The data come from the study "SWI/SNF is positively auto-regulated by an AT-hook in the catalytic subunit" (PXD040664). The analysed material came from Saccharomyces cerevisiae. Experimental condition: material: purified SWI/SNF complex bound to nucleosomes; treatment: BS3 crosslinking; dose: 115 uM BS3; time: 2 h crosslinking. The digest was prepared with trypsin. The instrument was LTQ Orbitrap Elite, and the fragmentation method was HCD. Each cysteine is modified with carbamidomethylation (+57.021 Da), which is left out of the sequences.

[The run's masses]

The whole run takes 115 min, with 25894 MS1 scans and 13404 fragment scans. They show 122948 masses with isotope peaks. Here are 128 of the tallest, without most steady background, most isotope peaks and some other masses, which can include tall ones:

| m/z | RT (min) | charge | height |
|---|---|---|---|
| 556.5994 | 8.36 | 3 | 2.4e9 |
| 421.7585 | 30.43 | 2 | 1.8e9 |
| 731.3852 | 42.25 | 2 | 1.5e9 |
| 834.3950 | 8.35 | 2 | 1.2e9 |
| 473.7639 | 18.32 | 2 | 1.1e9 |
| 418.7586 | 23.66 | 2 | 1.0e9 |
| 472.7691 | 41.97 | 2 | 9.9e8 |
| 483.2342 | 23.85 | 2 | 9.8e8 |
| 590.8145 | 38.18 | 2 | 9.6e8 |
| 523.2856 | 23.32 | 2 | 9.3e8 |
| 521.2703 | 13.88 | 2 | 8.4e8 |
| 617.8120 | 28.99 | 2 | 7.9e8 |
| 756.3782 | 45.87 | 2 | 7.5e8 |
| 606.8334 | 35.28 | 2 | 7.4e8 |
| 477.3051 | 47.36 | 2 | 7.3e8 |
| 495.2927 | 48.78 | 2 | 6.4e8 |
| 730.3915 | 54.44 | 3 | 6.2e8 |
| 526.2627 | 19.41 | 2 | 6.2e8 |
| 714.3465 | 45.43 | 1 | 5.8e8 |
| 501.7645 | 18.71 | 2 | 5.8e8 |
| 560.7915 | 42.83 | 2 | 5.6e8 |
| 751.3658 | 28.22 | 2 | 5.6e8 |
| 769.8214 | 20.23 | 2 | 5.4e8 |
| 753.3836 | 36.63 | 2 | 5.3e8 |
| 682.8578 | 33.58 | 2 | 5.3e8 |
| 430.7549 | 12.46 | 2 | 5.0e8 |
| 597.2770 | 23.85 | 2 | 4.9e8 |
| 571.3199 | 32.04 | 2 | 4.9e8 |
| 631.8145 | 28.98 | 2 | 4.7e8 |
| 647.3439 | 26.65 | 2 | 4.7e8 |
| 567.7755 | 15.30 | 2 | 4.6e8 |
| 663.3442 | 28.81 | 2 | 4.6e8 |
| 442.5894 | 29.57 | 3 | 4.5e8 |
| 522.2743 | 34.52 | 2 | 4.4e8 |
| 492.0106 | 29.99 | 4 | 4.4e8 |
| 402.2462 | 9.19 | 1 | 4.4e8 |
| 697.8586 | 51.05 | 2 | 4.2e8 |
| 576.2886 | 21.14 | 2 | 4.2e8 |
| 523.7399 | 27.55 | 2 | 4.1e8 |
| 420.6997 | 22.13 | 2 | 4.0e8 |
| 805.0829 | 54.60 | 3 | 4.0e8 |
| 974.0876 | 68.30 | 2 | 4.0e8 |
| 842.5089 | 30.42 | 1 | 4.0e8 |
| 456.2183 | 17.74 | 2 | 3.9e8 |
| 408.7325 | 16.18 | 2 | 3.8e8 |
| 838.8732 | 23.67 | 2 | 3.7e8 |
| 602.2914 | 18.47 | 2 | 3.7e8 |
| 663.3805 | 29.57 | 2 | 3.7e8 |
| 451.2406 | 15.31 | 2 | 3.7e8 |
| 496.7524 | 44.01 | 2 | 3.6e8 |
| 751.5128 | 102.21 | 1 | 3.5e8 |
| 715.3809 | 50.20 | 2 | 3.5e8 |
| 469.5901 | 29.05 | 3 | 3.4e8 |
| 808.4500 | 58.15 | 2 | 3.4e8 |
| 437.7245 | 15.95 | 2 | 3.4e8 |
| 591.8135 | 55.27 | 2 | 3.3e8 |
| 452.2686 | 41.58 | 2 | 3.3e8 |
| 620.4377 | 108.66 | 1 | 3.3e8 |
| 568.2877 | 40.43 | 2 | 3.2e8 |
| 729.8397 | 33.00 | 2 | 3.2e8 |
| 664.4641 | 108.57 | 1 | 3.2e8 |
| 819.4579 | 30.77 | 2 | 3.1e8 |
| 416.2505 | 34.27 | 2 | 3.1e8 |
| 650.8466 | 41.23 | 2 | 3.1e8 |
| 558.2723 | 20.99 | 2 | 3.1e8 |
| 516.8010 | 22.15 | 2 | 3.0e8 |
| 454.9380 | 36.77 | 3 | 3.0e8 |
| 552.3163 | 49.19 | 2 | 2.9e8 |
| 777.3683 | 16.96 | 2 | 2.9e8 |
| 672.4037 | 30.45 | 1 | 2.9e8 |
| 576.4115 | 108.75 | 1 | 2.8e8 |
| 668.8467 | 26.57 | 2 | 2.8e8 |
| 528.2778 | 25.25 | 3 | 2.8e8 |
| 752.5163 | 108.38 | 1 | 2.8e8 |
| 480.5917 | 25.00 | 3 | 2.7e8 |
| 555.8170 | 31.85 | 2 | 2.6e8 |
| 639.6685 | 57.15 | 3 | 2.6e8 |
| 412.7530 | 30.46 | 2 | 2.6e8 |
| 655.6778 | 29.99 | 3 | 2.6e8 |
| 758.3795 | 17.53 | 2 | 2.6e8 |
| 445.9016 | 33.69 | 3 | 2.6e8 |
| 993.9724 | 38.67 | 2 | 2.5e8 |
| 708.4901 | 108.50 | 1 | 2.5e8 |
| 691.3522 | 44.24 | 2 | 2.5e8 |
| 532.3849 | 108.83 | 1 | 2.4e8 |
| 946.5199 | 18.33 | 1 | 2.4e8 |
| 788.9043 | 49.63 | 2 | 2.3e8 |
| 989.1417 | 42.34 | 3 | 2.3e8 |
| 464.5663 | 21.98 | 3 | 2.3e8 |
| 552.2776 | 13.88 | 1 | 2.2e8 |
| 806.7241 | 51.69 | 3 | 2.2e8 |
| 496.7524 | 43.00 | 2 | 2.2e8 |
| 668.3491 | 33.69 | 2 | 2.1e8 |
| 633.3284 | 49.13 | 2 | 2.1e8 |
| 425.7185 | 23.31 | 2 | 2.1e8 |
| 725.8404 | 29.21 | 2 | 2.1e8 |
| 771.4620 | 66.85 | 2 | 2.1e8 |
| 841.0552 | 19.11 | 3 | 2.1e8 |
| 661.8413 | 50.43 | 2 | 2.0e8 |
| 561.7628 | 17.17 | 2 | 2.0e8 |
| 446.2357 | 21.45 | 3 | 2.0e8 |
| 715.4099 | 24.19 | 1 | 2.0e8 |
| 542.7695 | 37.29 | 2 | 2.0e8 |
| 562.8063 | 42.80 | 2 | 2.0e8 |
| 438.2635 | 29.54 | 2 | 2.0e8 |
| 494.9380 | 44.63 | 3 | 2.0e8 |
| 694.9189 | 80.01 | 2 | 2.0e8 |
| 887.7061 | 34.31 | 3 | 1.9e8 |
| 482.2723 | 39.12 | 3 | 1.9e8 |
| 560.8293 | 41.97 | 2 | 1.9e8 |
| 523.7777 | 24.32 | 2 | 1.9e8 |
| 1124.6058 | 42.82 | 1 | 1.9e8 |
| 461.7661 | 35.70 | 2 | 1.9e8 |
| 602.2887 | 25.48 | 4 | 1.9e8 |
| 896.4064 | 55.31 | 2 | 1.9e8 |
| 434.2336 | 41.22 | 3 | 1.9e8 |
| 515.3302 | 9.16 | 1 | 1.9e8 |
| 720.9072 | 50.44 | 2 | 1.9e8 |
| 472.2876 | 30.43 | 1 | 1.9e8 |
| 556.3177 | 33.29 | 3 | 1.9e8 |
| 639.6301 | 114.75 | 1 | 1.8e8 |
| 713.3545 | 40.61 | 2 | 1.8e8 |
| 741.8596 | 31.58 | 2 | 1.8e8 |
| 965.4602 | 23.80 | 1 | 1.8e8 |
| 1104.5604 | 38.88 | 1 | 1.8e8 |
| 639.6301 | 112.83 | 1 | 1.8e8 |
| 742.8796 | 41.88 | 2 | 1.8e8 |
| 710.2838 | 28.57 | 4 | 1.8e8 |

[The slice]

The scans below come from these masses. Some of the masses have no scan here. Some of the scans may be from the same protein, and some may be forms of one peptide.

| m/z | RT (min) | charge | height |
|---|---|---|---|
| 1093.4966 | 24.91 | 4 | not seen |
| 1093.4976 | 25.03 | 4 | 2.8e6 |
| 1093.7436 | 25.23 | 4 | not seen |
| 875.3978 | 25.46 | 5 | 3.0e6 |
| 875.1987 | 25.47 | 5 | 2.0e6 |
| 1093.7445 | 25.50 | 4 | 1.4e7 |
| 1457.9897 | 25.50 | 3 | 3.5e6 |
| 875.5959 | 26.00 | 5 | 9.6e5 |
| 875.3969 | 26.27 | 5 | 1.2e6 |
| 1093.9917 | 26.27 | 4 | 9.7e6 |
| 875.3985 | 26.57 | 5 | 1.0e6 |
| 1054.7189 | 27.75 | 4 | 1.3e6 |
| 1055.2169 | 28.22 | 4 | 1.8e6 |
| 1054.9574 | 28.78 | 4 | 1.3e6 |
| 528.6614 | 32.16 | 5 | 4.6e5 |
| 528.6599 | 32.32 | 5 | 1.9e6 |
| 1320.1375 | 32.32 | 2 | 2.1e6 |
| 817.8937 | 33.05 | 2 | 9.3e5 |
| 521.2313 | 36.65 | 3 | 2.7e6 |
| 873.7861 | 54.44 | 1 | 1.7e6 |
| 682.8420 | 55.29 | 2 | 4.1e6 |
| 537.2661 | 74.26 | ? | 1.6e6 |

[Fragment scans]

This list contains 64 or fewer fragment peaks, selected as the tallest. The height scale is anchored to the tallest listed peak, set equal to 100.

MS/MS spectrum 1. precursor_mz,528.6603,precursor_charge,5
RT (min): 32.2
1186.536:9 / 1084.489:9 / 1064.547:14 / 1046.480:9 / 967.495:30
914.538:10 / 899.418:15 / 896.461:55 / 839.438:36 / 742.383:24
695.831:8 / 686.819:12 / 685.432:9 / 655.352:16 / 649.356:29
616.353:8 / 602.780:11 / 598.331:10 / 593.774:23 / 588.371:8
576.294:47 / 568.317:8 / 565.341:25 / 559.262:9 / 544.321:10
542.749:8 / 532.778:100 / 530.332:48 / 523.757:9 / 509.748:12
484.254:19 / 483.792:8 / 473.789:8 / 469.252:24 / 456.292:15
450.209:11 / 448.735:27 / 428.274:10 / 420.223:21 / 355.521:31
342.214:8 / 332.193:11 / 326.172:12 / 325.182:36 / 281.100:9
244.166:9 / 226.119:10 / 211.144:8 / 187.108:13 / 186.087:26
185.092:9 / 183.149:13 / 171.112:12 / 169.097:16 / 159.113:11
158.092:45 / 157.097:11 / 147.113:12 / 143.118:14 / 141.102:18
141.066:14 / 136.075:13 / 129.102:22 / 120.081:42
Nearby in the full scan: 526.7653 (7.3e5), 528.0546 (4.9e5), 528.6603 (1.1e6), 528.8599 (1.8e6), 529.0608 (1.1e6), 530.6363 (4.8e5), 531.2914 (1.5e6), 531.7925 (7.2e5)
Proposed peptide: NAPLDSKDENFASVSPAGPSSVHNAK, 99%
From: Transcription regulatory protein SNF2 (SNF2, P22082)
Identified fragments: 532.778 is y11++ | 896.461 is y9 | 576.294 is y12++ | 158.092 is a2 | 120.081 is immonium F | 839.438 is y8 | 355.521 is y11+++ | 967.495 is y10 | 448.735 is y9++ | 186.087 is b2 | 469.252 is y4 | 742.383 is y7 | 129.102 is y1-H2O | 420.223 is y8++ | 484.254 is y10++ | 141.102 is internal AP-CO | 169.097 is internal AP | 655.352 is y6 | 1064.547 is y11 | 187.108 is internal SV | 183.149 is internal PL-CO | 326.172 is internal PLD | 147.113 is y1 | 157.097 is internal SP-CO | 159.113 is internal SV-CO | 332.193 is y3 | 226.119 is internal PAG | 1084.489 is b10 | 185.092 is internal SP | 568.317 is y5 | 211.144 is internal PL | 542.749 is b10++

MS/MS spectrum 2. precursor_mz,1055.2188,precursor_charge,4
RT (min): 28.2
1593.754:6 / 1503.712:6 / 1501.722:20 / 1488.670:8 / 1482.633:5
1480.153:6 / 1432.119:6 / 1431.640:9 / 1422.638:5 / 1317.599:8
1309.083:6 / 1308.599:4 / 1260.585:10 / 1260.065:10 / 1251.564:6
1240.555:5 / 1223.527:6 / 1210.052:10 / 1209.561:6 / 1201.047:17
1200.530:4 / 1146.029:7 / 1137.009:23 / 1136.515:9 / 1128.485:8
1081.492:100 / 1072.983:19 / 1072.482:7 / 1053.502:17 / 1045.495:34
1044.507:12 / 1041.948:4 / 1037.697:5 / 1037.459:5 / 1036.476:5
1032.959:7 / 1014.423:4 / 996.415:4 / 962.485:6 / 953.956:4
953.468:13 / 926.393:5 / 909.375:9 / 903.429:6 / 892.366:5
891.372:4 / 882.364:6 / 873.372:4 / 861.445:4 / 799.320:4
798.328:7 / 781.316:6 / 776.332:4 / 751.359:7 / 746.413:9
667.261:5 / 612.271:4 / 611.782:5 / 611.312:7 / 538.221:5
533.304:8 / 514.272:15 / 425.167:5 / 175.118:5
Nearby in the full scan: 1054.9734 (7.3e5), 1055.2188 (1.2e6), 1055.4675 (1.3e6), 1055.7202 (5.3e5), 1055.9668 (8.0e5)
Proposed peptide: QPTDQNNQSNLNGGNN(deam)TQQPGTNSHYNNTNTDNVSGLTR as its M+2 isotope, 35% / QPTDQNNQSNLN(deam)GGNNTQQPGTNSHYNNTNTDNVSGLTR as its M+2 isotope, 20% / QPTDQNNQSNLNGGN(deam)NTQQPGTNSHYNNTNTDNVSGLTR as its M+2 isotope, 15% / QPTDQNNQSNLNGGNNTQQ(deam)PGTNSHYNNTNTDNVSGLTR as its M+2 isotope, 10% / none of these, 20%
From: Transcription regulatory protein SNF2 (SNF2, P22082), if the peptide is right
Identified fragments (top candidate): 1081.492 is y20++ | 1137.009 is y21-NH3++ | 1072.983 is y20-NH3++ | 1201.047 is y22-NH3++ | 1260.065 is y23++ | 746.413 is y7 | 1431.640 is y27++ | 1136.515 is y21-H2O++ | 909.375 is b8-NH3 | 533.304 is y5 | 1488.670 is y28++ | 1317.599 is y24++ | 1072.482 is y20-H2O++ | 798.328 is b7 | 1032.959 is y19++ | 962.485 is y9 | 1480.153 is y28-NH3++ | 1251.564 is y23-NH3++ | 781.316 is b7-NH3 | 1209.561 is y22++ | 1309.083 is y24-NH3++ | 1223.527 is b11-NH3 | 667.261 is b6-NH3 | 926.393 is b8 | 1422.638 is y27-H2O++ | 425.167 is b4-NH3 | 1240.555 is b11 | 175.118 is y1 | 996.415 is b9-NH3 | 861.445 is y8 | 1308.599 is y24-H2O++ | 1200.530 is y22-H2O++

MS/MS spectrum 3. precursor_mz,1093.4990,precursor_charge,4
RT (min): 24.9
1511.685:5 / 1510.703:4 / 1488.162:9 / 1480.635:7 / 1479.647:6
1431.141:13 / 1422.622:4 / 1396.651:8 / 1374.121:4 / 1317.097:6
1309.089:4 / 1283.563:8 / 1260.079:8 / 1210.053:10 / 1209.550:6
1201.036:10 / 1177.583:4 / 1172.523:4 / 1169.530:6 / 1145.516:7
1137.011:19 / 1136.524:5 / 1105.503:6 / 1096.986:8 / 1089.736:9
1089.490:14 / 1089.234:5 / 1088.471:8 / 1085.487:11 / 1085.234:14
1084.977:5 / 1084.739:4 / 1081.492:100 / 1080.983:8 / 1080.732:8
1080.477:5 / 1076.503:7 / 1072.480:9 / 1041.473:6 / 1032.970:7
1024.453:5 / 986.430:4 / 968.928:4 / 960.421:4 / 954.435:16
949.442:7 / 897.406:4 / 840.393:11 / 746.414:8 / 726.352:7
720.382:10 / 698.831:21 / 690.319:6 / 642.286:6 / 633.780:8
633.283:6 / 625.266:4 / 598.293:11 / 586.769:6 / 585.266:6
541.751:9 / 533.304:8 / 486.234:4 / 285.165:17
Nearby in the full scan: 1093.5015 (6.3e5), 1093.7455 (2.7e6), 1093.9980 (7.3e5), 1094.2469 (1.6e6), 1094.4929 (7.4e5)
Proposed peptide: RQPTDQNNQSNLNGGNNTQQPGTNSHYNNTNTDNVSGLTR, 99%
From: Transcription regulatory protein SNF2 (SNF2, P22082)
Identified fragments: 1081.492 is y20++ | 698.831 is b12++ | 1137.011 is y21-NH3++ | 285.165 is b2 | 954.435 is b8 | 1089.490 is parent-NH3++++ isotope | 1431.141 is y27++ | 840.393 is b7 | 598.293 is b5 | 1210.053 is y22++ isotope | 1201.036 is y22-NH3++ | 1072.480 is y20-H2O++ | 1488.162 is y28++ | 541.751 is b9++ | 1089.736 is parent-NH3++++ 2nd isotope | 746.414 is y7 | 1096.986 is b20-NH3++ | 1396.651 is b12 | 533.304 is y5 | 633.780 is b11-NH3++ | 1283.563 is b11 | 1260.079 is y23++ | 1032.970 is y19++ | 1145.516 is y21++ | 726.352 is b6 | 585.266 is b10++ | 690.319 is b12-NH3++ | 1479.647 is y28-NH3++ | 1317.097 is y24++ | 1209.550 is y22++ | 633.283 is b11-H2O++ | 642.286 is b11++ | 1169.530 is b10 | 1105.503 is b20++ | 1041.473 is b19++ | 1089.234 is parent-NH3++++ | 1024.453 is y19-NH3++ | 1136.524 is y21-H2O++ | 1374.121 is y25++ | 1510.703 is b13 | 968.928 is b18-NH3++ | 1422.622 is y27-NH3++ | 1177.583 is y11

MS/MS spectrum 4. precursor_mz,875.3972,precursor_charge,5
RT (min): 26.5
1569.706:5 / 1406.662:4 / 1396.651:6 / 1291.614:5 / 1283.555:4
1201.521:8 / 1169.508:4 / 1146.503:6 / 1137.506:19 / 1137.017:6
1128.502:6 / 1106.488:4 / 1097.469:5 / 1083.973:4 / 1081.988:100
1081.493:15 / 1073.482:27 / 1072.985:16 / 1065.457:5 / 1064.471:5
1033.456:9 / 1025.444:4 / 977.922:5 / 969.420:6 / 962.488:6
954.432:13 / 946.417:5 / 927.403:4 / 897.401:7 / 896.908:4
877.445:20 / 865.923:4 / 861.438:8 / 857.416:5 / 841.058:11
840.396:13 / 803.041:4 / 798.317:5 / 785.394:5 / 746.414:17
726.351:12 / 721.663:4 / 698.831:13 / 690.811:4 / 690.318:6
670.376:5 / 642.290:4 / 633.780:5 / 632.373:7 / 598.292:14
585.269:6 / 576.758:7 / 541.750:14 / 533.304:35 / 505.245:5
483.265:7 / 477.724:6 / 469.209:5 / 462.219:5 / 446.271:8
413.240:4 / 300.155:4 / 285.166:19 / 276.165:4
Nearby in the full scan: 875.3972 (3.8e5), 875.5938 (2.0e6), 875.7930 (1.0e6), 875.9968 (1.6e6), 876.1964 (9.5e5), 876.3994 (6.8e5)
Relative to scan 3, this peptide measures about 1.98 Da heavier. The peaks in common include that scan's b10, b10++, b11, b11++, b12, b12++, y5 and y7.
Proposed peptide: RQPTDQNNQSNLN(deam)GGNNTQQPGTNSHYN(deam)NTNTDNVSGLTR, 50% / RQPTDQNNQSNLNGGN(deam)NTQQPGTNSHYN(deam)NTNTDNVSGLTR, 10% / RQPTDQNNQSNLNGGNN(deam)TQQPGTNSHYN(deam)NTNTDNVSGLTR, 10% / RQPTDQNNQSNLNGGNNTQQPGTNSHYN(deam)NTNTDNVSGLTR as its M+1 isotope, 5% / none of these, 25%
From: Transcription regulatory protein SNF2 (SNF2, P22082), if the peptide is right
Identified fragments (top candidate): 1081.988 is y20++ | 533.304 is y5 | 1073.482 is y20-NH3++ | 285.166 is b2 | 1137.506 is y21-NH3++ | 746.414 is y7 | 1072.985 is y20-H2O++ | 541.750 is b9++ | 598.292 is b5 | 698.831 is b12++ | 840.396 is b7 | 954.432 is b8 | 726.351 is b6 | 1033.456 is y19++ | 861.438 is y8 | 446.271 is y4 | 1201.521 is y22-NH3++ | 897.401 is y16++ | 632.373 is y6 | 576.758 is b10-NH3++ | 483.265 is b4 | 1137.017 is y21-H2O++ | 962.488 is y9 | 477.724 is b8++ | 1396.651 is b12 | 690.318 is b12-NH3++ | 969.420 is b18-NH3++ | 585.269 is b10++ | 1064.471 is b9-H2O | 1569.706 is y14 | 977.922 is b18++ | 469.209 is b8-NH3++ | 633.780 is b11-NH3++ | 1097.469 is b20-NH3++ | 1065.457 is b9-NH3 | 1291.614 is y12 | 642.290 is b11++ | 1406.662 is y13 | 1169.508 is b10 | 276.165 is y2 | 721.663 is y20+++ | 927.403 is b17++ | 1283.555 is b11

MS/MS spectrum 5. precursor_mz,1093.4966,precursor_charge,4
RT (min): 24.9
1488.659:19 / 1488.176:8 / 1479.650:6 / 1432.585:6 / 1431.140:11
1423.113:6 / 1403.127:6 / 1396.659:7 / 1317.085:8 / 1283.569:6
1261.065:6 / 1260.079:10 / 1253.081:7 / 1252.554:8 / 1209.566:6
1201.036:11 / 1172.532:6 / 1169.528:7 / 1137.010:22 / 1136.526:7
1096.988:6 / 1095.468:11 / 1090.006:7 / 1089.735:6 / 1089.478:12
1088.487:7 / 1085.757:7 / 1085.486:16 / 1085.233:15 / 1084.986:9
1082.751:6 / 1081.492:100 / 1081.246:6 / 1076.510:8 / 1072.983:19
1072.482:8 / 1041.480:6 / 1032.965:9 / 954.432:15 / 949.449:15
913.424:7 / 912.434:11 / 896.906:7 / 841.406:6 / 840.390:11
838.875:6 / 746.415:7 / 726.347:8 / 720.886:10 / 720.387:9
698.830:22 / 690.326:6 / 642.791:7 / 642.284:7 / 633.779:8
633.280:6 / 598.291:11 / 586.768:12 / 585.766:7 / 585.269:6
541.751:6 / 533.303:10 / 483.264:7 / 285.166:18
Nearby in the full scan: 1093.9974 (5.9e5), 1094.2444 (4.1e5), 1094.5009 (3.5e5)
Same precursor as scan 3 and at about the same time. The peaks in common include scan 3's y7, y19++, y20++, y22++, y23++, y24++, y27++ and y28++.
Proposed peptide: RQPTDQNNQSNLNGGNNTQQPGTNSHYNNTNTDNVSGLTR, 99%
From: Transcription regulatory protein SNF2 (SNF2, P22082)
Identified fragments: 1081.492 is y20++ | 698.830 is b12++ | 1137.010 is y21-NH3++ | 1072.983 is y20-NH3++ | 285.166 is b2 | 954.432 is b8 | 1201.036 is y22-NH3++ | 598.291 is b5 | 1431.140 is y27++ | 840.390 is b7 | 1260.079 is y23++ | 533.303 is y5 | 1032.965 is y19++ | 633.779 is b11-NH3++ | 1072.482 is y20-H2O++ | 1488.176 is y28++ | 726.347 is b6 | 1317.085 is y24++ | 746.415 is y7 | 1169.528 is b10 | 642.791 is b11++ isotope | 1136.526 is y21-H2O++ | 896.906 is y16++ | 483.264 is b4 | 585.766 is b10++ isotope | 642.284 is b11++ | 1396.659 is b12 | 690.326 is b12-NH3++ | 633.280 is b11-H2O++ | 1096.988 is b20-NH3++ | 1479.650 is y28-NH3++ | 1041.480 is b19++ | 1283.569 is b11 | 585.269 is b10++ | 1209.566 is y22++ | 541.751 is b9++

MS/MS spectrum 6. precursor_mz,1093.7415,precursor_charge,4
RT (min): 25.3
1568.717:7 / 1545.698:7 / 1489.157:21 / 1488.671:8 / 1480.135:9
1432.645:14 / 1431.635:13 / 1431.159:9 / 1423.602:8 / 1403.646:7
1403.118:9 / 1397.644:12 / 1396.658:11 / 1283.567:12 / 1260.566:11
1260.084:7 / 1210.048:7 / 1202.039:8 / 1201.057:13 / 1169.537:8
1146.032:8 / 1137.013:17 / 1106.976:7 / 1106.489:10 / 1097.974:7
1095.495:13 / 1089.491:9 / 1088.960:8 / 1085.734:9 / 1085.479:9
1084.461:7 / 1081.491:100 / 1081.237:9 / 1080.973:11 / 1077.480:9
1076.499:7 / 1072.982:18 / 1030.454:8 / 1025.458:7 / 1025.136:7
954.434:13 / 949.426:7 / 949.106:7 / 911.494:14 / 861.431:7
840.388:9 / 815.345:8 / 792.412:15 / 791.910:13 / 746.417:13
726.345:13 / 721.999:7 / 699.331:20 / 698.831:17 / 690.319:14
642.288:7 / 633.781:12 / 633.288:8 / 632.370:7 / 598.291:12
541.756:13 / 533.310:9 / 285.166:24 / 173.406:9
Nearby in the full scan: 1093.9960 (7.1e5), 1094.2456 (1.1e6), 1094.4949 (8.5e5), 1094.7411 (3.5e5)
Proposed peptide: RQPTDQNNQSNLNGGNNTQQ(deam)PGTNSHYNNTNTDNVSGLTR, 40% / RQPTDQNNQSNLNGGNNTQ(deam)QPGTNSHYNNTNTDNVSGLTR, 25% / RQPTDQNNQSNLNGGNN(deam)TQQPGTNSHYNNTNTDNVSGLTR, 15% / RQPTDQNNQSNLNGGN(deam)NTQQPGTNSHYNNTNTDNVSGLTR, 10%
Positional isomers that this scan does not fully resolve.
From: Transcription regulatory protein SNF2 (SNF2, P22082)
Identified fragments (top candidate): 1081.491 is y20++ | 285.166 is b2 | 699.331 is b12++ isotope | 1072.982 is y20-NH3++ | 698.831 is b12++ | 1137.013 is y21-H2O++ | 690.319 is b12-NH3++ | 541.756 is b9++ | 726.345 is b6 | 954.434 is b8 | 1431.635 is y27++ | 746.417 is y7 | 1201.057 is y22-H2O++ | 598.291 is b5 | 633.781 is b11-NH3++ | 1283.567 is b11 | 1260.566 is y23++ | 1396.658 is b12 | 840.388 is b7 | 1089.491 is parent-NH3++++ | 1403.118 is y26++ | 533.310 is y5 | 1480.135 is y28-NH3++ | 1488.671 is y28++ | 1146.032 is y21++ | 633.288 is b11-H2O++ | 1169.537 is b10 | 1030.454 is y29+++ | 1210.048 is y22++ | 642.288 is b11++ | 632.370 is y6 | 1568.717 is y14 | 861.431 is y8

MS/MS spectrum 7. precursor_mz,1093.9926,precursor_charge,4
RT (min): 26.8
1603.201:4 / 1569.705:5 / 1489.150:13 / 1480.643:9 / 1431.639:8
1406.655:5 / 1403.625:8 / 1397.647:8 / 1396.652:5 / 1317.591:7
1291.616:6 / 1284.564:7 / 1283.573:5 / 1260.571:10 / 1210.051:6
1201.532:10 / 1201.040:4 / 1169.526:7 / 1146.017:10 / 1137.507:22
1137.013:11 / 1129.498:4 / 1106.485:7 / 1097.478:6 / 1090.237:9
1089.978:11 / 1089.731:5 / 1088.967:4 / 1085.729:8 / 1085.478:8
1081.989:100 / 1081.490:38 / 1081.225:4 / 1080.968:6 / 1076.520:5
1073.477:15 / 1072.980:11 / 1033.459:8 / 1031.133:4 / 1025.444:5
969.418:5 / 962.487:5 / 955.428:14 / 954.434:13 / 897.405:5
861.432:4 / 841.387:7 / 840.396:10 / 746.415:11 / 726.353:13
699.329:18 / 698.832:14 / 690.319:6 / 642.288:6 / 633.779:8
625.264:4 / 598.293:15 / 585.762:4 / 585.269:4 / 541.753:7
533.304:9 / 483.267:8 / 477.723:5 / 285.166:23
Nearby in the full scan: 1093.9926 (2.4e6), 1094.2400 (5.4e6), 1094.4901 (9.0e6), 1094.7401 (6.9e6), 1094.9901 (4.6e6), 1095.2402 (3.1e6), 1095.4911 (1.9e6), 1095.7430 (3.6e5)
Relative to scan 3, this peptide measures about 1.97 Da heavier. Shared peaks include scan 3's b10, b10++, b11, b11++, b12, b12++, y5 and y7. Moved by the same mass, divided by the ion's charge: that scan's y28++ to 1489.150.
Proposed peptide: RQPTDQNNQSNLN(deam)GGNNTQQPGTNSHYN(deam)NTNTDNVSGLTR, 70% / RQPTDQNNQSNLN(deam)GGNNTQQPGTNSHYNN(deam)TNTDNVSGLTR, 10% / RQPTDQNNQSNLNGGN(deam)NTQQPGTNSHYN(deam)NTNTDNVSGLTR, 10% / none of these, 10%
Positional isomers that this scan does not fully resolve.
From: Transcription regulatory protein SNF2 (SNF2, P22082)
Identified fragments (top candidate): 1081.989 is y20++ | 285.166 is b2 | 1137.507 is y21-NH3++ | 699.329 is b12++ isotope | 1073.477 is y20-NH3++ | 598.293 is b5 | 698.832 is b12++ | 1489.150 is y28++ | 954.434 is b8 | 726.353 is b6 | 1089.978 is parent-NH3++++ isotope | 1072.980 is y20-H2O++ | 1137.013 is y21-H2O++ | 746.415 is y7 | 1201.532 is y22-NH3++ | 1260.571 is y23++ | 1146.017 is y21++ | 840.396 is b7 | 1090.237 is parent-NH3++++ 2nd isotope | 1480.643 is y28-NH3++ | 533.304 is y5 | 633.779 is b11-NH3++ | 1431.639 is y27++ | 1033.459 is y19++ | 1397.647 is b12 isotope | 483.267 is b4 | 1317.591 is y24++ | 541.753 is b9++ | 1169.526 is b10 | 1210.051 is y22++ | 1291.616 is y12 | 642.288 is b11++ | 1097.478 is b20-NH3++ | 690.319 is b12-NH3++ | 1283.573 is b11 | 1396.652 is b12 | 962.487 is y9 | 897.405 is y16++ | 1569.705 is y14 | 477.723 is b8++ | 1089.731 is parent-NH3++++ | 969.418 is b18-NH3++ | 1406.655 is y13 | 585.269 is b10++ | 1201.040 is y22-H2O++

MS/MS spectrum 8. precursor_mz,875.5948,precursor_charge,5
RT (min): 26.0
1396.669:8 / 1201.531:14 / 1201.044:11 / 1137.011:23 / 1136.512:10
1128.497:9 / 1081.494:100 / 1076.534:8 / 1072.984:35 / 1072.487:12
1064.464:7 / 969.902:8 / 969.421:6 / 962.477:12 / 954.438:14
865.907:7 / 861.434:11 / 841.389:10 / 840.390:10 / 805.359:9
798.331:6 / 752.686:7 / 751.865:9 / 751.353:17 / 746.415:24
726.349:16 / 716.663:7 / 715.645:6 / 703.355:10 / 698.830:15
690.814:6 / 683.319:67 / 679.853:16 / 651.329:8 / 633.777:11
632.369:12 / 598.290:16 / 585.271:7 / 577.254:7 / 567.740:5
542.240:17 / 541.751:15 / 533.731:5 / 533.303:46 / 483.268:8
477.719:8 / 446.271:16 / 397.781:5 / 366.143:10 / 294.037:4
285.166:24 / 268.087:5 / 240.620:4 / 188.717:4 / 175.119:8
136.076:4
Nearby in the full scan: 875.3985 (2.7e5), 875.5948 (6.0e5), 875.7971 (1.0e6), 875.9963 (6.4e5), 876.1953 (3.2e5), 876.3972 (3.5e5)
Proposed peptide: RQPTDQNNQSNLN(deam)GGNNTQQPGTNSHYNNTNTDNVSGLTR as its M+2 isotope, 55% / RQPTDQNNQSNLNGGNN(deam)TQQPGTNSHYNNTNTDNVSGLTR as its M+2 isotope, 10% / RQPTDQNNQSNLNGGN(deam)NTQQPGTNSHYNNTNTDNVSGLTR as its M+2 isotope, 10% / RQPTDQNNQSNLNGGNNTQQPGTNSHYNNTNTDNVSGLTR as its M+3 isotope, 5% / none of these, 20%
Either deamidation, or the instrument picked a heavier isotope.
From: Transcription regulatory protein SNF2 (SNF2, P22082)
Identified fragments (top candidate): 1081.494 is y20++ | 533.303 is y5 | 1072.984 is y20-NH3++ | 285.166 is b2 | 746.415 is y7 | 1137.011 is y21-NH3++ | 726.349 is b6 | 598.290 is b5 | 446.271 is y4 | 698.830 is b12++ | 541.751 is b9++ | 954.438 is b8 | 1072.487 is y20-H2O++ | 632.369 is y6 | 962.477 is y9 | 633.777 is b11-NH3++ | 861.434 is y8 | 1201.044 is y22-NH3++ | 1136.512 is y21-H2O++ | 841.389 is b7 isotope | 840.390 is b7 | 483.268 is b4 | 477.719 is b8++ | 1396.669 is b12 | 1076.534 is y10 | 175.119 is y1 | 585.271 is b10++ | 969.421 is b18-NH3++ | 136.076 is immonium Y

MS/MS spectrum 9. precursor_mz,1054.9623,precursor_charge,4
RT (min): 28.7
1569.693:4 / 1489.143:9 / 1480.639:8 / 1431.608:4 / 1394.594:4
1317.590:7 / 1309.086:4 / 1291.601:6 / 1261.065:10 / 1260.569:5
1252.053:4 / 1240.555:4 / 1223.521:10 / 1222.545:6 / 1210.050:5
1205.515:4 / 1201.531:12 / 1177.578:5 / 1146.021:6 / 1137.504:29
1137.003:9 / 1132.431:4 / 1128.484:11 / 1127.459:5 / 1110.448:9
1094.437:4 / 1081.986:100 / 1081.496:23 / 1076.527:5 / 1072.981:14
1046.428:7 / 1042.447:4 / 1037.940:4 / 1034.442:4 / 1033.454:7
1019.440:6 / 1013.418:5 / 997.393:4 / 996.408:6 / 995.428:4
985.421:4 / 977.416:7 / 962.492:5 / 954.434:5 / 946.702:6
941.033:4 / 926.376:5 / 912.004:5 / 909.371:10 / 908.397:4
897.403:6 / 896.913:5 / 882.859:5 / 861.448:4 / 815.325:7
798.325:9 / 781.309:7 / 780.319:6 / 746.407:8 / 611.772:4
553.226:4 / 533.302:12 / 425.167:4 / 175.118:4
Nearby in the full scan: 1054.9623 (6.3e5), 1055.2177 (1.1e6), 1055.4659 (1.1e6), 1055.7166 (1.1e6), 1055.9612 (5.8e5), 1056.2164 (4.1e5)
Proposed peptide: QPTDQNNQSNLN(deam)GGNNTQQPGTNSHYN(deam)NTNTDNVSGLTR, 45% / QPTDQNNQSNLN(deam)GGNNTQQPGTNSHYNN(deam)TNTDNVSGLTR, 20% / QPTDQNNQSNLN(deam)GGNNTQQPGTN(deam)SHYNNTNTDNVSGLTR, 15% / QPTDQNNQSNLNGGN(deam)NTQQPGTNSHYN(deam)NTNTDNVSGLTR, 10%
Positional isomers that this scan does not fully resolve.
From: Transcription regulatory protein SNF2 (SNF2, P22082)
Identified fragments (top candidate): 1081.986 is y20++ | 1137.504 is y21-NH3++ | 1072.981 is y20-H2O++ | 533.302 is y5 | 1201.531 is y22-NH3++ | 1261.065 is y23++ isotope | 909.371 is b8-NH3 | 1223.521 is b11-NH3 | 1489.143 is y28++ | 1137.003 is y21-H2O++ | 1110.448 is b10-NH3 | 798.325 is b7 | 746.407 is y7 | 1480.639 is y28-NH3++ | 1033.454 is y19++ | 781.309 is b7-NH3 | 1317.590 is y24++ | 1291.601 is y12 | 780.319 is b7-H2O | 1146.021 is y21++ | 897.403 is y16++ | 996.408 is b9-NH3 | 1222.545 is b11-H2O | 954.434 is y17++ | 962.492 is y9 | 1127.459 is b10 | 1210.050 is y22++ | 1260.569 is y23++ | 1076.527 is y10 | 1013.418 is b9 | 1177.578 is y11 | 1569.693 is y14 | 425.167 is b4-NH3 | 908.397 is b8-H2O | 1240.555 is b11 | 1431.608 is y27++ | 175.118 is y1 | 1252.053 is y23-NH3++ | 553.226 is b5-NH3 | 1309.086 is y24-NH3++ | 1394.594 is b13-H2O | 861.448 is y8 | 995.428 is b9-H2O

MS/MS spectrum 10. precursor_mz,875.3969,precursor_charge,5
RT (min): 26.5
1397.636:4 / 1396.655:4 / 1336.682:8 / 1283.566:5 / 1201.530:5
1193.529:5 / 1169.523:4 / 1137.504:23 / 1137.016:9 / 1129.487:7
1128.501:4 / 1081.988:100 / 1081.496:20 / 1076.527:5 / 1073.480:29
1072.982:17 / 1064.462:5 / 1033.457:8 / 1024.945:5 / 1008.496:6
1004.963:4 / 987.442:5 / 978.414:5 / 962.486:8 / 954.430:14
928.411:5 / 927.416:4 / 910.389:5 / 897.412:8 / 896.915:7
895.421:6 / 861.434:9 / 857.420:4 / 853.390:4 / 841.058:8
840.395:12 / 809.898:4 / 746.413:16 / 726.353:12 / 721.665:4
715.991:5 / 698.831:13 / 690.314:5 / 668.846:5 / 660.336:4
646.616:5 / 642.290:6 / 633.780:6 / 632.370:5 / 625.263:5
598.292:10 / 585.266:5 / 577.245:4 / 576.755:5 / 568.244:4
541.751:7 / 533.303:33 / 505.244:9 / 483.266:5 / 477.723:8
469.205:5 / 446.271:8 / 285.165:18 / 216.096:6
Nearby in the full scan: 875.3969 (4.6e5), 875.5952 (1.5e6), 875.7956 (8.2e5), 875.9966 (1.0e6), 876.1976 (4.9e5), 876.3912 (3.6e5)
Proposed peptide: RQPTDQNNQSNLN(deam)GGNNTQQPGTN(deam)SHYNNTNTDNVSGLTR, 30% / RQPTDQNNQSNLNGGNNTQQPGTN(deam)SHYNNTNTDNVSGLTR as its M+1 isotope, 15% / RQPTDQNNQSNLNGGNN(deam)TQQPGTN(deam)SHYNNTNTDNVSGLTR, 10% / RQPTDQNNQSNLNGGN(deam)NTQQPGTN(deam)SHYNNTNTDNVSGLTR, 10% / none of these, 35%
From: Transcription regulatory protein SNF2 (SNF2, P22082), if the peptide is right
Identified fragments (top candidate): 1081.988 is y20++ | 533.303 is y5 | 1073.480 is y20-NH3++ | 1137.504 is y21-NH3++ | 285.165 is b2 | 1072.982 is y20-H2O++ | 746.413 is y7 | 954.430 is b8 | 698.831 is b12++ | 840.395 is b7 | 726.353 is b6 | 598.292 is b5 | 861.434 is y8 | 1137.016 is y21-H2O++ | 1033.457 is y19++ | 897.412 is y16++ isotope | 446.271 is y4 | 962.486 is y9 | 477.723 is b8++ | 541.751 is b9++ | 896.915 is y16++ | 633.780 is b11-NH3++ | 216.096 is internal QS | 642.290 is b11++ | 585.266 is b10++ | 632.370 is y6 | 1201.530 is y22-NH3++ | 1283.566 is b11 | 1076.527 is y10 | 469.205 is b8-NH3++ | 483.266 is b4 | 690.314 is b12-NH3++ | 576.755 is b10-NH3++ | 1024.945 is y19-NH3++ | 853.390 is y15++ | 927.416 is b17++ | 721.665 is y20+++ | 1396.655 is b12 | 1169.523 is b10

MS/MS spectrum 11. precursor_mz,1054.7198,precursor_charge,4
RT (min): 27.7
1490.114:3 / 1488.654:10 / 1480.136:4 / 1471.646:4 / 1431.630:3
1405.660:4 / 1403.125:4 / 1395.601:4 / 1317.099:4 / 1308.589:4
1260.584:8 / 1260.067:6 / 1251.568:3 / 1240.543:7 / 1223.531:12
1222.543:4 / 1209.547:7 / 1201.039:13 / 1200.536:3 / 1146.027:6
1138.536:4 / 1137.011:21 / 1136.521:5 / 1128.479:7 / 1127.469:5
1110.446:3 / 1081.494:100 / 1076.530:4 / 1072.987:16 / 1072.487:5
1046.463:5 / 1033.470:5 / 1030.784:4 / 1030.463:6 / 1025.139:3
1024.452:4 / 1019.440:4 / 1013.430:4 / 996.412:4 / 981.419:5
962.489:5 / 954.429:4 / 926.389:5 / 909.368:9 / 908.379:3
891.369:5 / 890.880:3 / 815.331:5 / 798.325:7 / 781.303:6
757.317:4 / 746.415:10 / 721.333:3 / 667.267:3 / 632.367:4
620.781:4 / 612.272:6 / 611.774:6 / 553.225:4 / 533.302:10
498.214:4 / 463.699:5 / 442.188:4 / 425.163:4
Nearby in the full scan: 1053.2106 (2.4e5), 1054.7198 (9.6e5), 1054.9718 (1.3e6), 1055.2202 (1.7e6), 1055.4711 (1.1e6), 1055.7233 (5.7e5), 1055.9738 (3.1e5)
Compared with scan 5, the neutral mass is about 155.11 Da lighter. The peaks in common include that scan's y5, y7, y20++, y22++, y23++ and y24++.
Proposed peptide: QPTDQNNQSNLNGGN(deam)NTQQPGTNSHYNNTNTDNVSGLTR, 50% / QPTDQNNQSNLN(deam)GGNNTQQPGTNSHYNNTNTDNVSGLTR, 20% / QPTDQNNQSNLNGGNN(deam)TQQPGTNSHYNNTNTDNVSGLTR, 15% / none of these, 15%
From: Transcription regulatory protein SNF2 (SNF2, P22082)
Identified fragments (top candidate): 1081.494 is y20++ | 1137.011 is y21-NH3++ | 1072.987 is y20-NH3++ | 1201.039 is y22-NH3++ | 1223.531 is b11-NH3 | 533.302 is y5 | 1488.654 is y28++ | 746.415 is y7 | 909.368 is b8-NH3 | 1209.547 is y22++ | 1128.479 is b10 isotope | 1240.543 is b11 | 798.325 is b7 | 781.303 is b7-NH3 | 1030.463 is y29+++ | 1260.067 is y23++ | 1127.469 is b10 | 1072.487 is y20-H2O++ | 1136.521 is y21-H2O++ | 962.489 is y9 | 926.389 is b8 | 1480.136 is y28-NH3++ | 553.225 is b5-NH3 | 1013.430 is b9 | 1076.530 is y10 | 996.412 is b9-NH3 | 1317.099 is y24++ | 1405.660 is y13 | 1403.125 is y26++ | 1222.543 is b11-H2O | 1308.589 is y24-NH3++ | 442.188 is b4 | 632.367 is y6 | 425.163 is b4-NH3 | 1024.452 is y19-NH3++ | 721.333 is y20+++ | 1110.446 is b10-NH3 | 667.267 is b6-NH3 | 1251.568 is y23-NH3++ | 908.379 is b8-H2O | 1431.630 is y27++ | 1200.536 is y22-H2O++

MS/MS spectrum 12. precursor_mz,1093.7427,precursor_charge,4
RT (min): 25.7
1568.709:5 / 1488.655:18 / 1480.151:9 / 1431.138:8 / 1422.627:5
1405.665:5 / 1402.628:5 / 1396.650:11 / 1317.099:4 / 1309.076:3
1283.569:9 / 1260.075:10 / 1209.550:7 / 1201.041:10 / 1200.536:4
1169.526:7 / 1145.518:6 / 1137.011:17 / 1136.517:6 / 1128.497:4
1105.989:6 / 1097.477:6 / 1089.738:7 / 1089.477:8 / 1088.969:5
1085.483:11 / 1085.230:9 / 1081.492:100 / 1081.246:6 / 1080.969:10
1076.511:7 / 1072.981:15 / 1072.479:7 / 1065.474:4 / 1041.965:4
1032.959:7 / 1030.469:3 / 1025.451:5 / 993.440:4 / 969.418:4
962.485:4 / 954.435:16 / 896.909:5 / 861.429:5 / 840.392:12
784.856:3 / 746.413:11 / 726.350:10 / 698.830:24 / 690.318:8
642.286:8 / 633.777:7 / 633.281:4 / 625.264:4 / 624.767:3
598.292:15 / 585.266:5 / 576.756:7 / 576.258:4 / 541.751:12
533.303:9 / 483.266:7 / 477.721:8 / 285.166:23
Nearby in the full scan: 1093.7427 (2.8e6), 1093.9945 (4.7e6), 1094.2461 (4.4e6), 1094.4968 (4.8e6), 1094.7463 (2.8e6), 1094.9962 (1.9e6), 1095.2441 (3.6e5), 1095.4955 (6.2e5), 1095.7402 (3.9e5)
Relative to scan 3, the neutral mass is about 0.97 Da heavier. Shared peaks include scan 3's y7, y19++, y20++, y21++, y22++, y23++, y24++ and y27++. Moved by the same mass, divided by the ion's charge: that scan's b19++ to 1041.965, b20++ to 1105.989, y28++ to 1488.655.
Proposed peptide: RQPTDQNNQSNLN(deam)GGNNTQQPGTNSHYNNTNTDNVSGLTR, 90%
From: Transcription regulatory protein SNF2 (SNF2, P22082)
Identified fragments: 1081.492 is y20++ | 698.830 is b12++ | 285.166 is b2 | 1488.655 is y28++ | 1137.011 is y21-NH3++ | 954.435 is b8 | 1072.981 is y20-NH3++ | 598.292 is b5 | 541.751 is b9++ | 840.392 is b7 | 1396.650 is b12 | 746.413 is y7 | 1260.075 is y23++ | 726.350 is b6 | 1201.041 is y22-NH3++ | 1283.569 is b11 | 1480.151 is y28-NH3++ | 533.303 is y5 | 690.318 is b12-NH3++ | 1089.477 is parent-NH3++++ | 1431.138 is y27++ | 477.721 is b8++ | 642.286 is b11++ | 1072.479 is y20-H2O++ | 1169.526 is b10 | 1032.959 is y19++ | 576.756 is b10-NH3++ | 1209.550 is y22++ | 483.266 is b4 | 633.777 is b11-NH3++ | 1145.518 is y21++ | 1105.989 is b20++ | 1136.517 is y21-H2O++ | 585.266 is b10++ | 1422.627 is y27-NH3++ | 1405.665 is y13 | 896.909 is y16++ | 1568.709 is b14 | 962.485 is y9 | 969.418 is b18-NH3++ | 1317.099 is y24++ | 576.258 is b10-H2O++ | 1041.965 is b19++ | 633.281 is b11-H2O++ | 1065.474 is b9-NH3 | 1200.536 is y22-H2O++ | 1030.469 is y29+++ | 784.856 is b14++

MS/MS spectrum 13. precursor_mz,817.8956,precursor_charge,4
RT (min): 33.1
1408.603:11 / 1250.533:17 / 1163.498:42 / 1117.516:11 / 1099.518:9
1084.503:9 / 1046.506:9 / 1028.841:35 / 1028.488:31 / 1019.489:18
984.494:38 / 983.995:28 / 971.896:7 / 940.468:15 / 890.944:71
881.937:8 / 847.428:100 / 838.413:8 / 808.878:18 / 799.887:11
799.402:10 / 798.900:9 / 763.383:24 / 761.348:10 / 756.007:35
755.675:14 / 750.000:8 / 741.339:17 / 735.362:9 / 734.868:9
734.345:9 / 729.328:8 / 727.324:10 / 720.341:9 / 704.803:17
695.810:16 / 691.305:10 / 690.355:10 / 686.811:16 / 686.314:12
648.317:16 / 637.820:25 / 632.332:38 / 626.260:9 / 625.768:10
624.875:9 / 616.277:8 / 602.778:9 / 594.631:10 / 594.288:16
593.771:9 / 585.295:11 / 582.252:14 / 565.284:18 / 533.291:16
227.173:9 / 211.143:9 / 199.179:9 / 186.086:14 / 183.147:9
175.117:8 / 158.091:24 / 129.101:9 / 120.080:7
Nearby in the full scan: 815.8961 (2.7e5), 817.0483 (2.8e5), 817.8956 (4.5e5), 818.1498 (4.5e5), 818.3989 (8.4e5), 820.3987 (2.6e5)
Compared with scan 1, this peptide measures about 629.29 Da heavier. The peaks in common include that scan's b2 and b10. Shifted by that mass, divided by the ion's charge: scan 1's y8++ to 734.868 (y14++ here), y9++ to 763.383 (y15++ here), y10++ to 798.900 (y16++ here), y11++ to 847.428 (y17++ here), y11+++ to 565.284 (y17+++ here).
Proposed peptide: NAPLDSKDENFASVSPAGPSSVHNAKN(deam)GTLDK, 90%
From: Transcription regulatory protein SNF2 (SNF2, P22082)
Identified fragments: 847.428 is y17++ | 890.944 is y18++ | 984.494 is y20++ isotope | 1028.488 is y30+++ | 983.995 is y20++ | 158.091 is a2 | 763.383 is y15++ | 565.284 is y17+++ | 686.811 is b13-NH3++ | 648.317 is y6 | 533.291 is y5 | 594.288 is y18+++ | 940.468 is y19++ | 186.086 is b2 | 686.314 is b13-H2O++ | 799.402 is y16++ isotope | 798.900 is y16++ | 1084.503 is b10 | 183.147 is internal PL-CO | 129.101 is y1-H2O | 734.868 is y14++ | 211.143 is internal PL | 881.937 is y18-H2O++ | 616.277 is b11++ | 838.413 is y17-H2O++ | 120.080 is immonium F

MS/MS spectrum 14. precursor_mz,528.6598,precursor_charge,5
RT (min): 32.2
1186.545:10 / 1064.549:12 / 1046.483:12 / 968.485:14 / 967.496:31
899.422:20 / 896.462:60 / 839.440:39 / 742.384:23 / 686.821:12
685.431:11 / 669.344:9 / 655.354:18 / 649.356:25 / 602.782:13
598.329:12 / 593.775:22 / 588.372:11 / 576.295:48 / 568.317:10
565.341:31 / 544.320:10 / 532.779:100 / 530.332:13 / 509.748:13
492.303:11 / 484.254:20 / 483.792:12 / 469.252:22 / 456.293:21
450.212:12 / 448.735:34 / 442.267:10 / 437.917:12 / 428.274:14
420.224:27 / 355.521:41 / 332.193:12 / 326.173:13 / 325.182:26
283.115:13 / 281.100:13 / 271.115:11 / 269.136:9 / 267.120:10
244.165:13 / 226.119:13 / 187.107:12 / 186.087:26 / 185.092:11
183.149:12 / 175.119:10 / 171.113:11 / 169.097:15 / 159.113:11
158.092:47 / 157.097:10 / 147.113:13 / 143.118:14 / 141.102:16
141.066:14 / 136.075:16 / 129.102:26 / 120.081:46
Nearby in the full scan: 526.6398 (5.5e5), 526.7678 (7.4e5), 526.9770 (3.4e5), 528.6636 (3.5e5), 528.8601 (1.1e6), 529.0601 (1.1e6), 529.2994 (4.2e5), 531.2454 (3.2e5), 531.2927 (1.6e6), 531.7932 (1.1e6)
The same precursor as scan 1 and at about the same time. Recurring here: scan 1's y9, y9++, y10, y10++, y11, y11++, y11+++ and y12++.
Proposed peptide: NAPLDSKDENFASVSPAGPSSVHNAK, 99%
From: Transcription regulatory protein SNF2 (SNF2, P22082)
Identified fragments: 532.779 is y11++ | 896.462 is y9 | 576.295 is y12++ | 158.092 is a2 | 120.081 is immonium F | 355.521 is y11+++ | 839.440 is y8 | 448.735 is y9++ | 967.496 is y10 | 420.224 is y8++ | 129.102 is y1-H2O | 186.087 is b2 | 742.384 is y7 | 469.252 is y4 | 484.254 is y10++ | 655.354 is y6 | 141.102 is internal AP-CO | 169.097 is internal AP | 147.113 is y1 | 326.173 is internal PLD | 226.119 is internal PAG | 1064.549 is y11 | 187.107 is internal SV | 332.193 is y3 | 159.113 is internal SV-CO | 185.092 is internal SP | 568.317 is y5 | 157.097 is internal SP-CO | 669.344 is y14++

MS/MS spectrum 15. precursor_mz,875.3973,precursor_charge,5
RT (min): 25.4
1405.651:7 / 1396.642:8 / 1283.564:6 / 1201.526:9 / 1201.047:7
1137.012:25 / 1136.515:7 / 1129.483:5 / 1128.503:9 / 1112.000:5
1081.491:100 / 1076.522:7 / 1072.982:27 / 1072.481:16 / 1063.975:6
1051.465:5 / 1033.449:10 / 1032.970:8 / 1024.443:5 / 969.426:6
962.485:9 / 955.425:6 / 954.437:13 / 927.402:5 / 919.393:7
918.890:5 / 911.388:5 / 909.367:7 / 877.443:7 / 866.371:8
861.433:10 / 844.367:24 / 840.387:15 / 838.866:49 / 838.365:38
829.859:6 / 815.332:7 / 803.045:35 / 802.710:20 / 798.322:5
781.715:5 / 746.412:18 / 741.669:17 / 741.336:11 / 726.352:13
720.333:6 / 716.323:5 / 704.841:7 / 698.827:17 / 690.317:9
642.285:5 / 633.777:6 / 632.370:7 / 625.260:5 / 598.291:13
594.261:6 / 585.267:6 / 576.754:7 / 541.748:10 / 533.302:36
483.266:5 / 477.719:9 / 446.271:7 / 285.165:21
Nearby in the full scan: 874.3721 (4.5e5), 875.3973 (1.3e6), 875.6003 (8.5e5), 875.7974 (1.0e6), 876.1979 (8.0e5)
Proposed peptide: RQPTDQNNQSNLN(deam)GGNNTQQPGTNSHYNNTNTDNVSGLTR as its M+1 isotope, 55% / RQPTDQNNQSNLNGGN(deam)NTQQPGTNSHYNNTNTDNVSGLTR as its M+1 isotope, 10% / RQPTDQNNQSNLN(deam)GGNNTQQ(deam)PGTNSHYNNTNTDNVSGLTR, 5% / RQPTDQNNQSNLN(deam)GGNNTQ(deam)QPGTNSHYNNTNTDNVSGLTR, 5% / none of these, 25%
From: Transcription regulatory protein SNF2 (SNF2, P22082), if the peptide is right
Identified fragments (top candidate): 1081.491 is y20++ | 533.302 is y5 | 1072.982 is y20-NH3++ | 1137.012 is y21-NH3++ | 285.165 is b2 | 746.412 is y7 | 698.827 is b12++ | 1072.481 is y20-H2O++ | 840.387 is b7 | 598.291 is b5 | 954.437 is b8 | 726.352 is b6 | 541.748 is b9++ | 861.433 is y8 | 1033.449 is b19-NH3++ | 962.485 is y9 | 690.317 is b12-NH3++ | 477.719 is b8++ | 1032.970 is y19++ | 1396.642 is b12 | 632.370 is y6 | 1076.522 is y10 | 576.754 is b10-NH3++ | 446.271 is y4 | 1136.515 is y21-H2O++ | 1405.651 is y13 | 919.393 is b17-NH3++ isotope | 1201.047 is y22-NH3++ | 585.267 is b10++ | 969.426 is b18-NH3++ | 594.261 is internal PGTNSH | 633.777 is b11-NH3++ | 1283.564 is b11 | 642.285 is b11++ | 927.402 is b17++ | 1024.443 is y19-NH3++ | 483.266 is b4 | 918.890 is b17-NH3++

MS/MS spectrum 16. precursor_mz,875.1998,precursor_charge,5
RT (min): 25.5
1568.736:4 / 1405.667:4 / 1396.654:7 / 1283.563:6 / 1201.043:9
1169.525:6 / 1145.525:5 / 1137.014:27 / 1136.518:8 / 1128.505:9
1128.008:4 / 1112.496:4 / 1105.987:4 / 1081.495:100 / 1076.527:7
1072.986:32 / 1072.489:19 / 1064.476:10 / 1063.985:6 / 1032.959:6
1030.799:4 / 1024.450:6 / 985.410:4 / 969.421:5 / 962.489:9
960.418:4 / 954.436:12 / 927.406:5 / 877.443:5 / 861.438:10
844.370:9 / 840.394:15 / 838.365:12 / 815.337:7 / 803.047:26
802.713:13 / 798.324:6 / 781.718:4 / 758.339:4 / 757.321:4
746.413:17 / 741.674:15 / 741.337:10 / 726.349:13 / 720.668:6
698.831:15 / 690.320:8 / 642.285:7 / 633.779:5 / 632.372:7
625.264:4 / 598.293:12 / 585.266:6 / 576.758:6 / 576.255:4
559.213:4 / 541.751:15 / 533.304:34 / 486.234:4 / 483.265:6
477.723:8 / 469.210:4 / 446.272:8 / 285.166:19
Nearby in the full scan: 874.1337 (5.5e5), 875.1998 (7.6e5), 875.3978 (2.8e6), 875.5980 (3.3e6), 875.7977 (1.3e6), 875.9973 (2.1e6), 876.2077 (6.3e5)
Same neutral mass as scan 12, at another charge and at about the same time. The peaks in common include that scan's b20++, y5, y7, y9, y13, y19++, y20++ and y21++.
Proposed peptide: RQPTDQNNQSNLN(deam)GGNNTQQPGTNSHYNNTNTDNVSGLTR, 60% / RQPTDQNNQSNLNGGNN(deam)TQQPGTNSHYNNTNTDNVSGLTR, 15% / RQPTDQNNQSNLNGGN(deam)NTQQPGTNSHYNNTNTDNVSGLTR, 15%
Positional isomers that this scan does not fully resolve.
From: Transcription regulatory protein SNF2 (SNF2, P22082)
Identified fragments (top candidate): 1081.495 is y20++ | 533.304 is y5 | 1072.986 is y20-NH3++ | 1137.014 is y21-NH3++ | 1072.489 is y20-H2O++ | 285.166 is b2 | 746.413 is y7 | 541.751 is b9++ | 840.394 is b7 | 698.831 is b12++ | 726.349 is b6 | 954.436 is b8 | 598.293 is b5 | 1064.476 is b9-H2O | 861.438 is y8 | 962.489 is y9 | 1201.043 is y22-NH3++ | 1136.518 is y21-H2O++ | 690.320 is b12-NH3++ | 446.272 is y4 | 477.723 is b8++ | 642.285 is b11++ | 1396.654 is b12 | 1076.527 is y10 | 632.372 is y6 | 585.266 is b10++ | 1283.563 is b11 | 1169.525 is b10 | 1032.959 is y19++ | 483.265 is b4 | 1024.450 is y19-NH3++ | 576.758 is b10-NH3++ | 633.779 is b11-NH3++ | 969.421 is b18-NH3++ | 927.406 is b17++ | 1145.525 is y21++ | 1568.736 is y14 | 469.210 is b8-NH3++ | 576.255 is b10-H2O++ | 1405.667 is y13 | 1105.987 is b20++

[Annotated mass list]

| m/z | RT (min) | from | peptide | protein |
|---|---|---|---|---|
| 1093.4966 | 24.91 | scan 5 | RQPTDQNNQSNLNGGNNTQQPGTNSHYNNTNTDNVSGLTR | SNF2 |
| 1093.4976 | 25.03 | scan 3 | RQPTDQNNQSNLNGGNNTQQPGTNSHYNNTNTDNVSGLTR | SNF2 |
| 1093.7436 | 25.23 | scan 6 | RQPTDQNNQSNLNGGNNTQQ(deam)PGTNSHYNNTNTDNVSGLTR (site uncertain) | SNF2 |
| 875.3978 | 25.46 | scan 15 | RQPTDQNNQSNLN(deam)GGNNTQQPGTNSHYNNTNTDNVSGLTR as its M+1 isotope (uncertain) | SNF2, if the peptide is right |
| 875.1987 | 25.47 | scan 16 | RQPTDQNNQSNLN(deam)GGNNTQQPGTNSHYNNTNTDNVSGLTR (site uncertain) | SNF2 |
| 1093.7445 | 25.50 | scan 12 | RQPTDQNNQSNLN(deam)GGNNTQQPGTNSHYNNTNTDNVSGLTR | SNF2 |
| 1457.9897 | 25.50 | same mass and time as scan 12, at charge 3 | RQPTDQNNQSNLN(deam)GGNNTQQPGTNSHYNNTNTDNVSGLTR | SNF2 |
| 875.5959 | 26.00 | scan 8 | RQPTDQNNQSNLN(deam)GGNNTQQPGTNSHYNNTNTDNVSGLTR as its M+2 isotope (uncertain) | SNF2 |
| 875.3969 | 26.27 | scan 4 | RQPTDQNNQSNLN(deam)GGNNTQQPGTNSHYN(deam)NTNTDNVSGLTR (uncertain) | SNF2, if the peptide is right |
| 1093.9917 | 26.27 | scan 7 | RQPTDQNNQSNLN(deam)GGNNTQQPGTNSHYN(deam)NTNTDNVSGLTR (site uncertain) | SNF2 |
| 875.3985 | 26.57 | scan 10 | RQPTDQNNQSNLN(deam)GGNNTQQPGTN(deam)SHYNNTNTDNVSGLTR (only a guess) | SNF2, if the peptide is right |
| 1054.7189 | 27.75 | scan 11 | QPTDQNNQSNLNGGN(deam)NTQQPGTNSHYNNTNTDNVSGLTR (uncertain) | SNF2 |
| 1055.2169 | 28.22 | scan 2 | QPTDQNNQSNLNGGNN(deam)TQQPGTNSHYNNTNTDNVSGLTR as its M+2 isotope (only a guess) | SNF2, if the peptide is right |
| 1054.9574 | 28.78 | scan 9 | QPTDQNNQSNLN(deam)GGNNTQQPGTNSHYN(deam)NTNTDNVSGLTR (site uncertain) | SNF2 |
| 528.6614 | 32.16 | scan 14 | NAPLDSKDENFASVSPAGPSSVHNAK | SNF2 |
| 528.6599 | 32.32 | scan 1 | NAPLDSKDENFASVSPAGPSSVHNAK | SNF2 |
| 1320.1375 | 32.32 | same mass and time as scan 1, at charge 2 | NAPLDSKDENFASVSPAGPSSVHNAK | SNF2 |
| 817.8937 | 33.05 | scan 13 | NAPLDSKDENFASVSPAGPSSVHNAKN(deam)GTLDK | SNF2 |
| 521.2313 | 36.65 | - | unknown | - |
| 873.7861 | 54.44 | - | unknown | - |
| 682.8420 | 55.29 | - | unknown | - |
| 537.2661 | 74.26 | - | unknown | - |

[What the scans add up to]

- Scans 1, 3, 5, 6, 7, 8, 9, 11, 12, 13, 14 and 16: 4 peptides of Transcription regulatory protein SNF2 (SNF2, P22082). These scans cover residues 304-375 of its 1703 residues. Scans 2, 4, 10 and 15 may belong here too.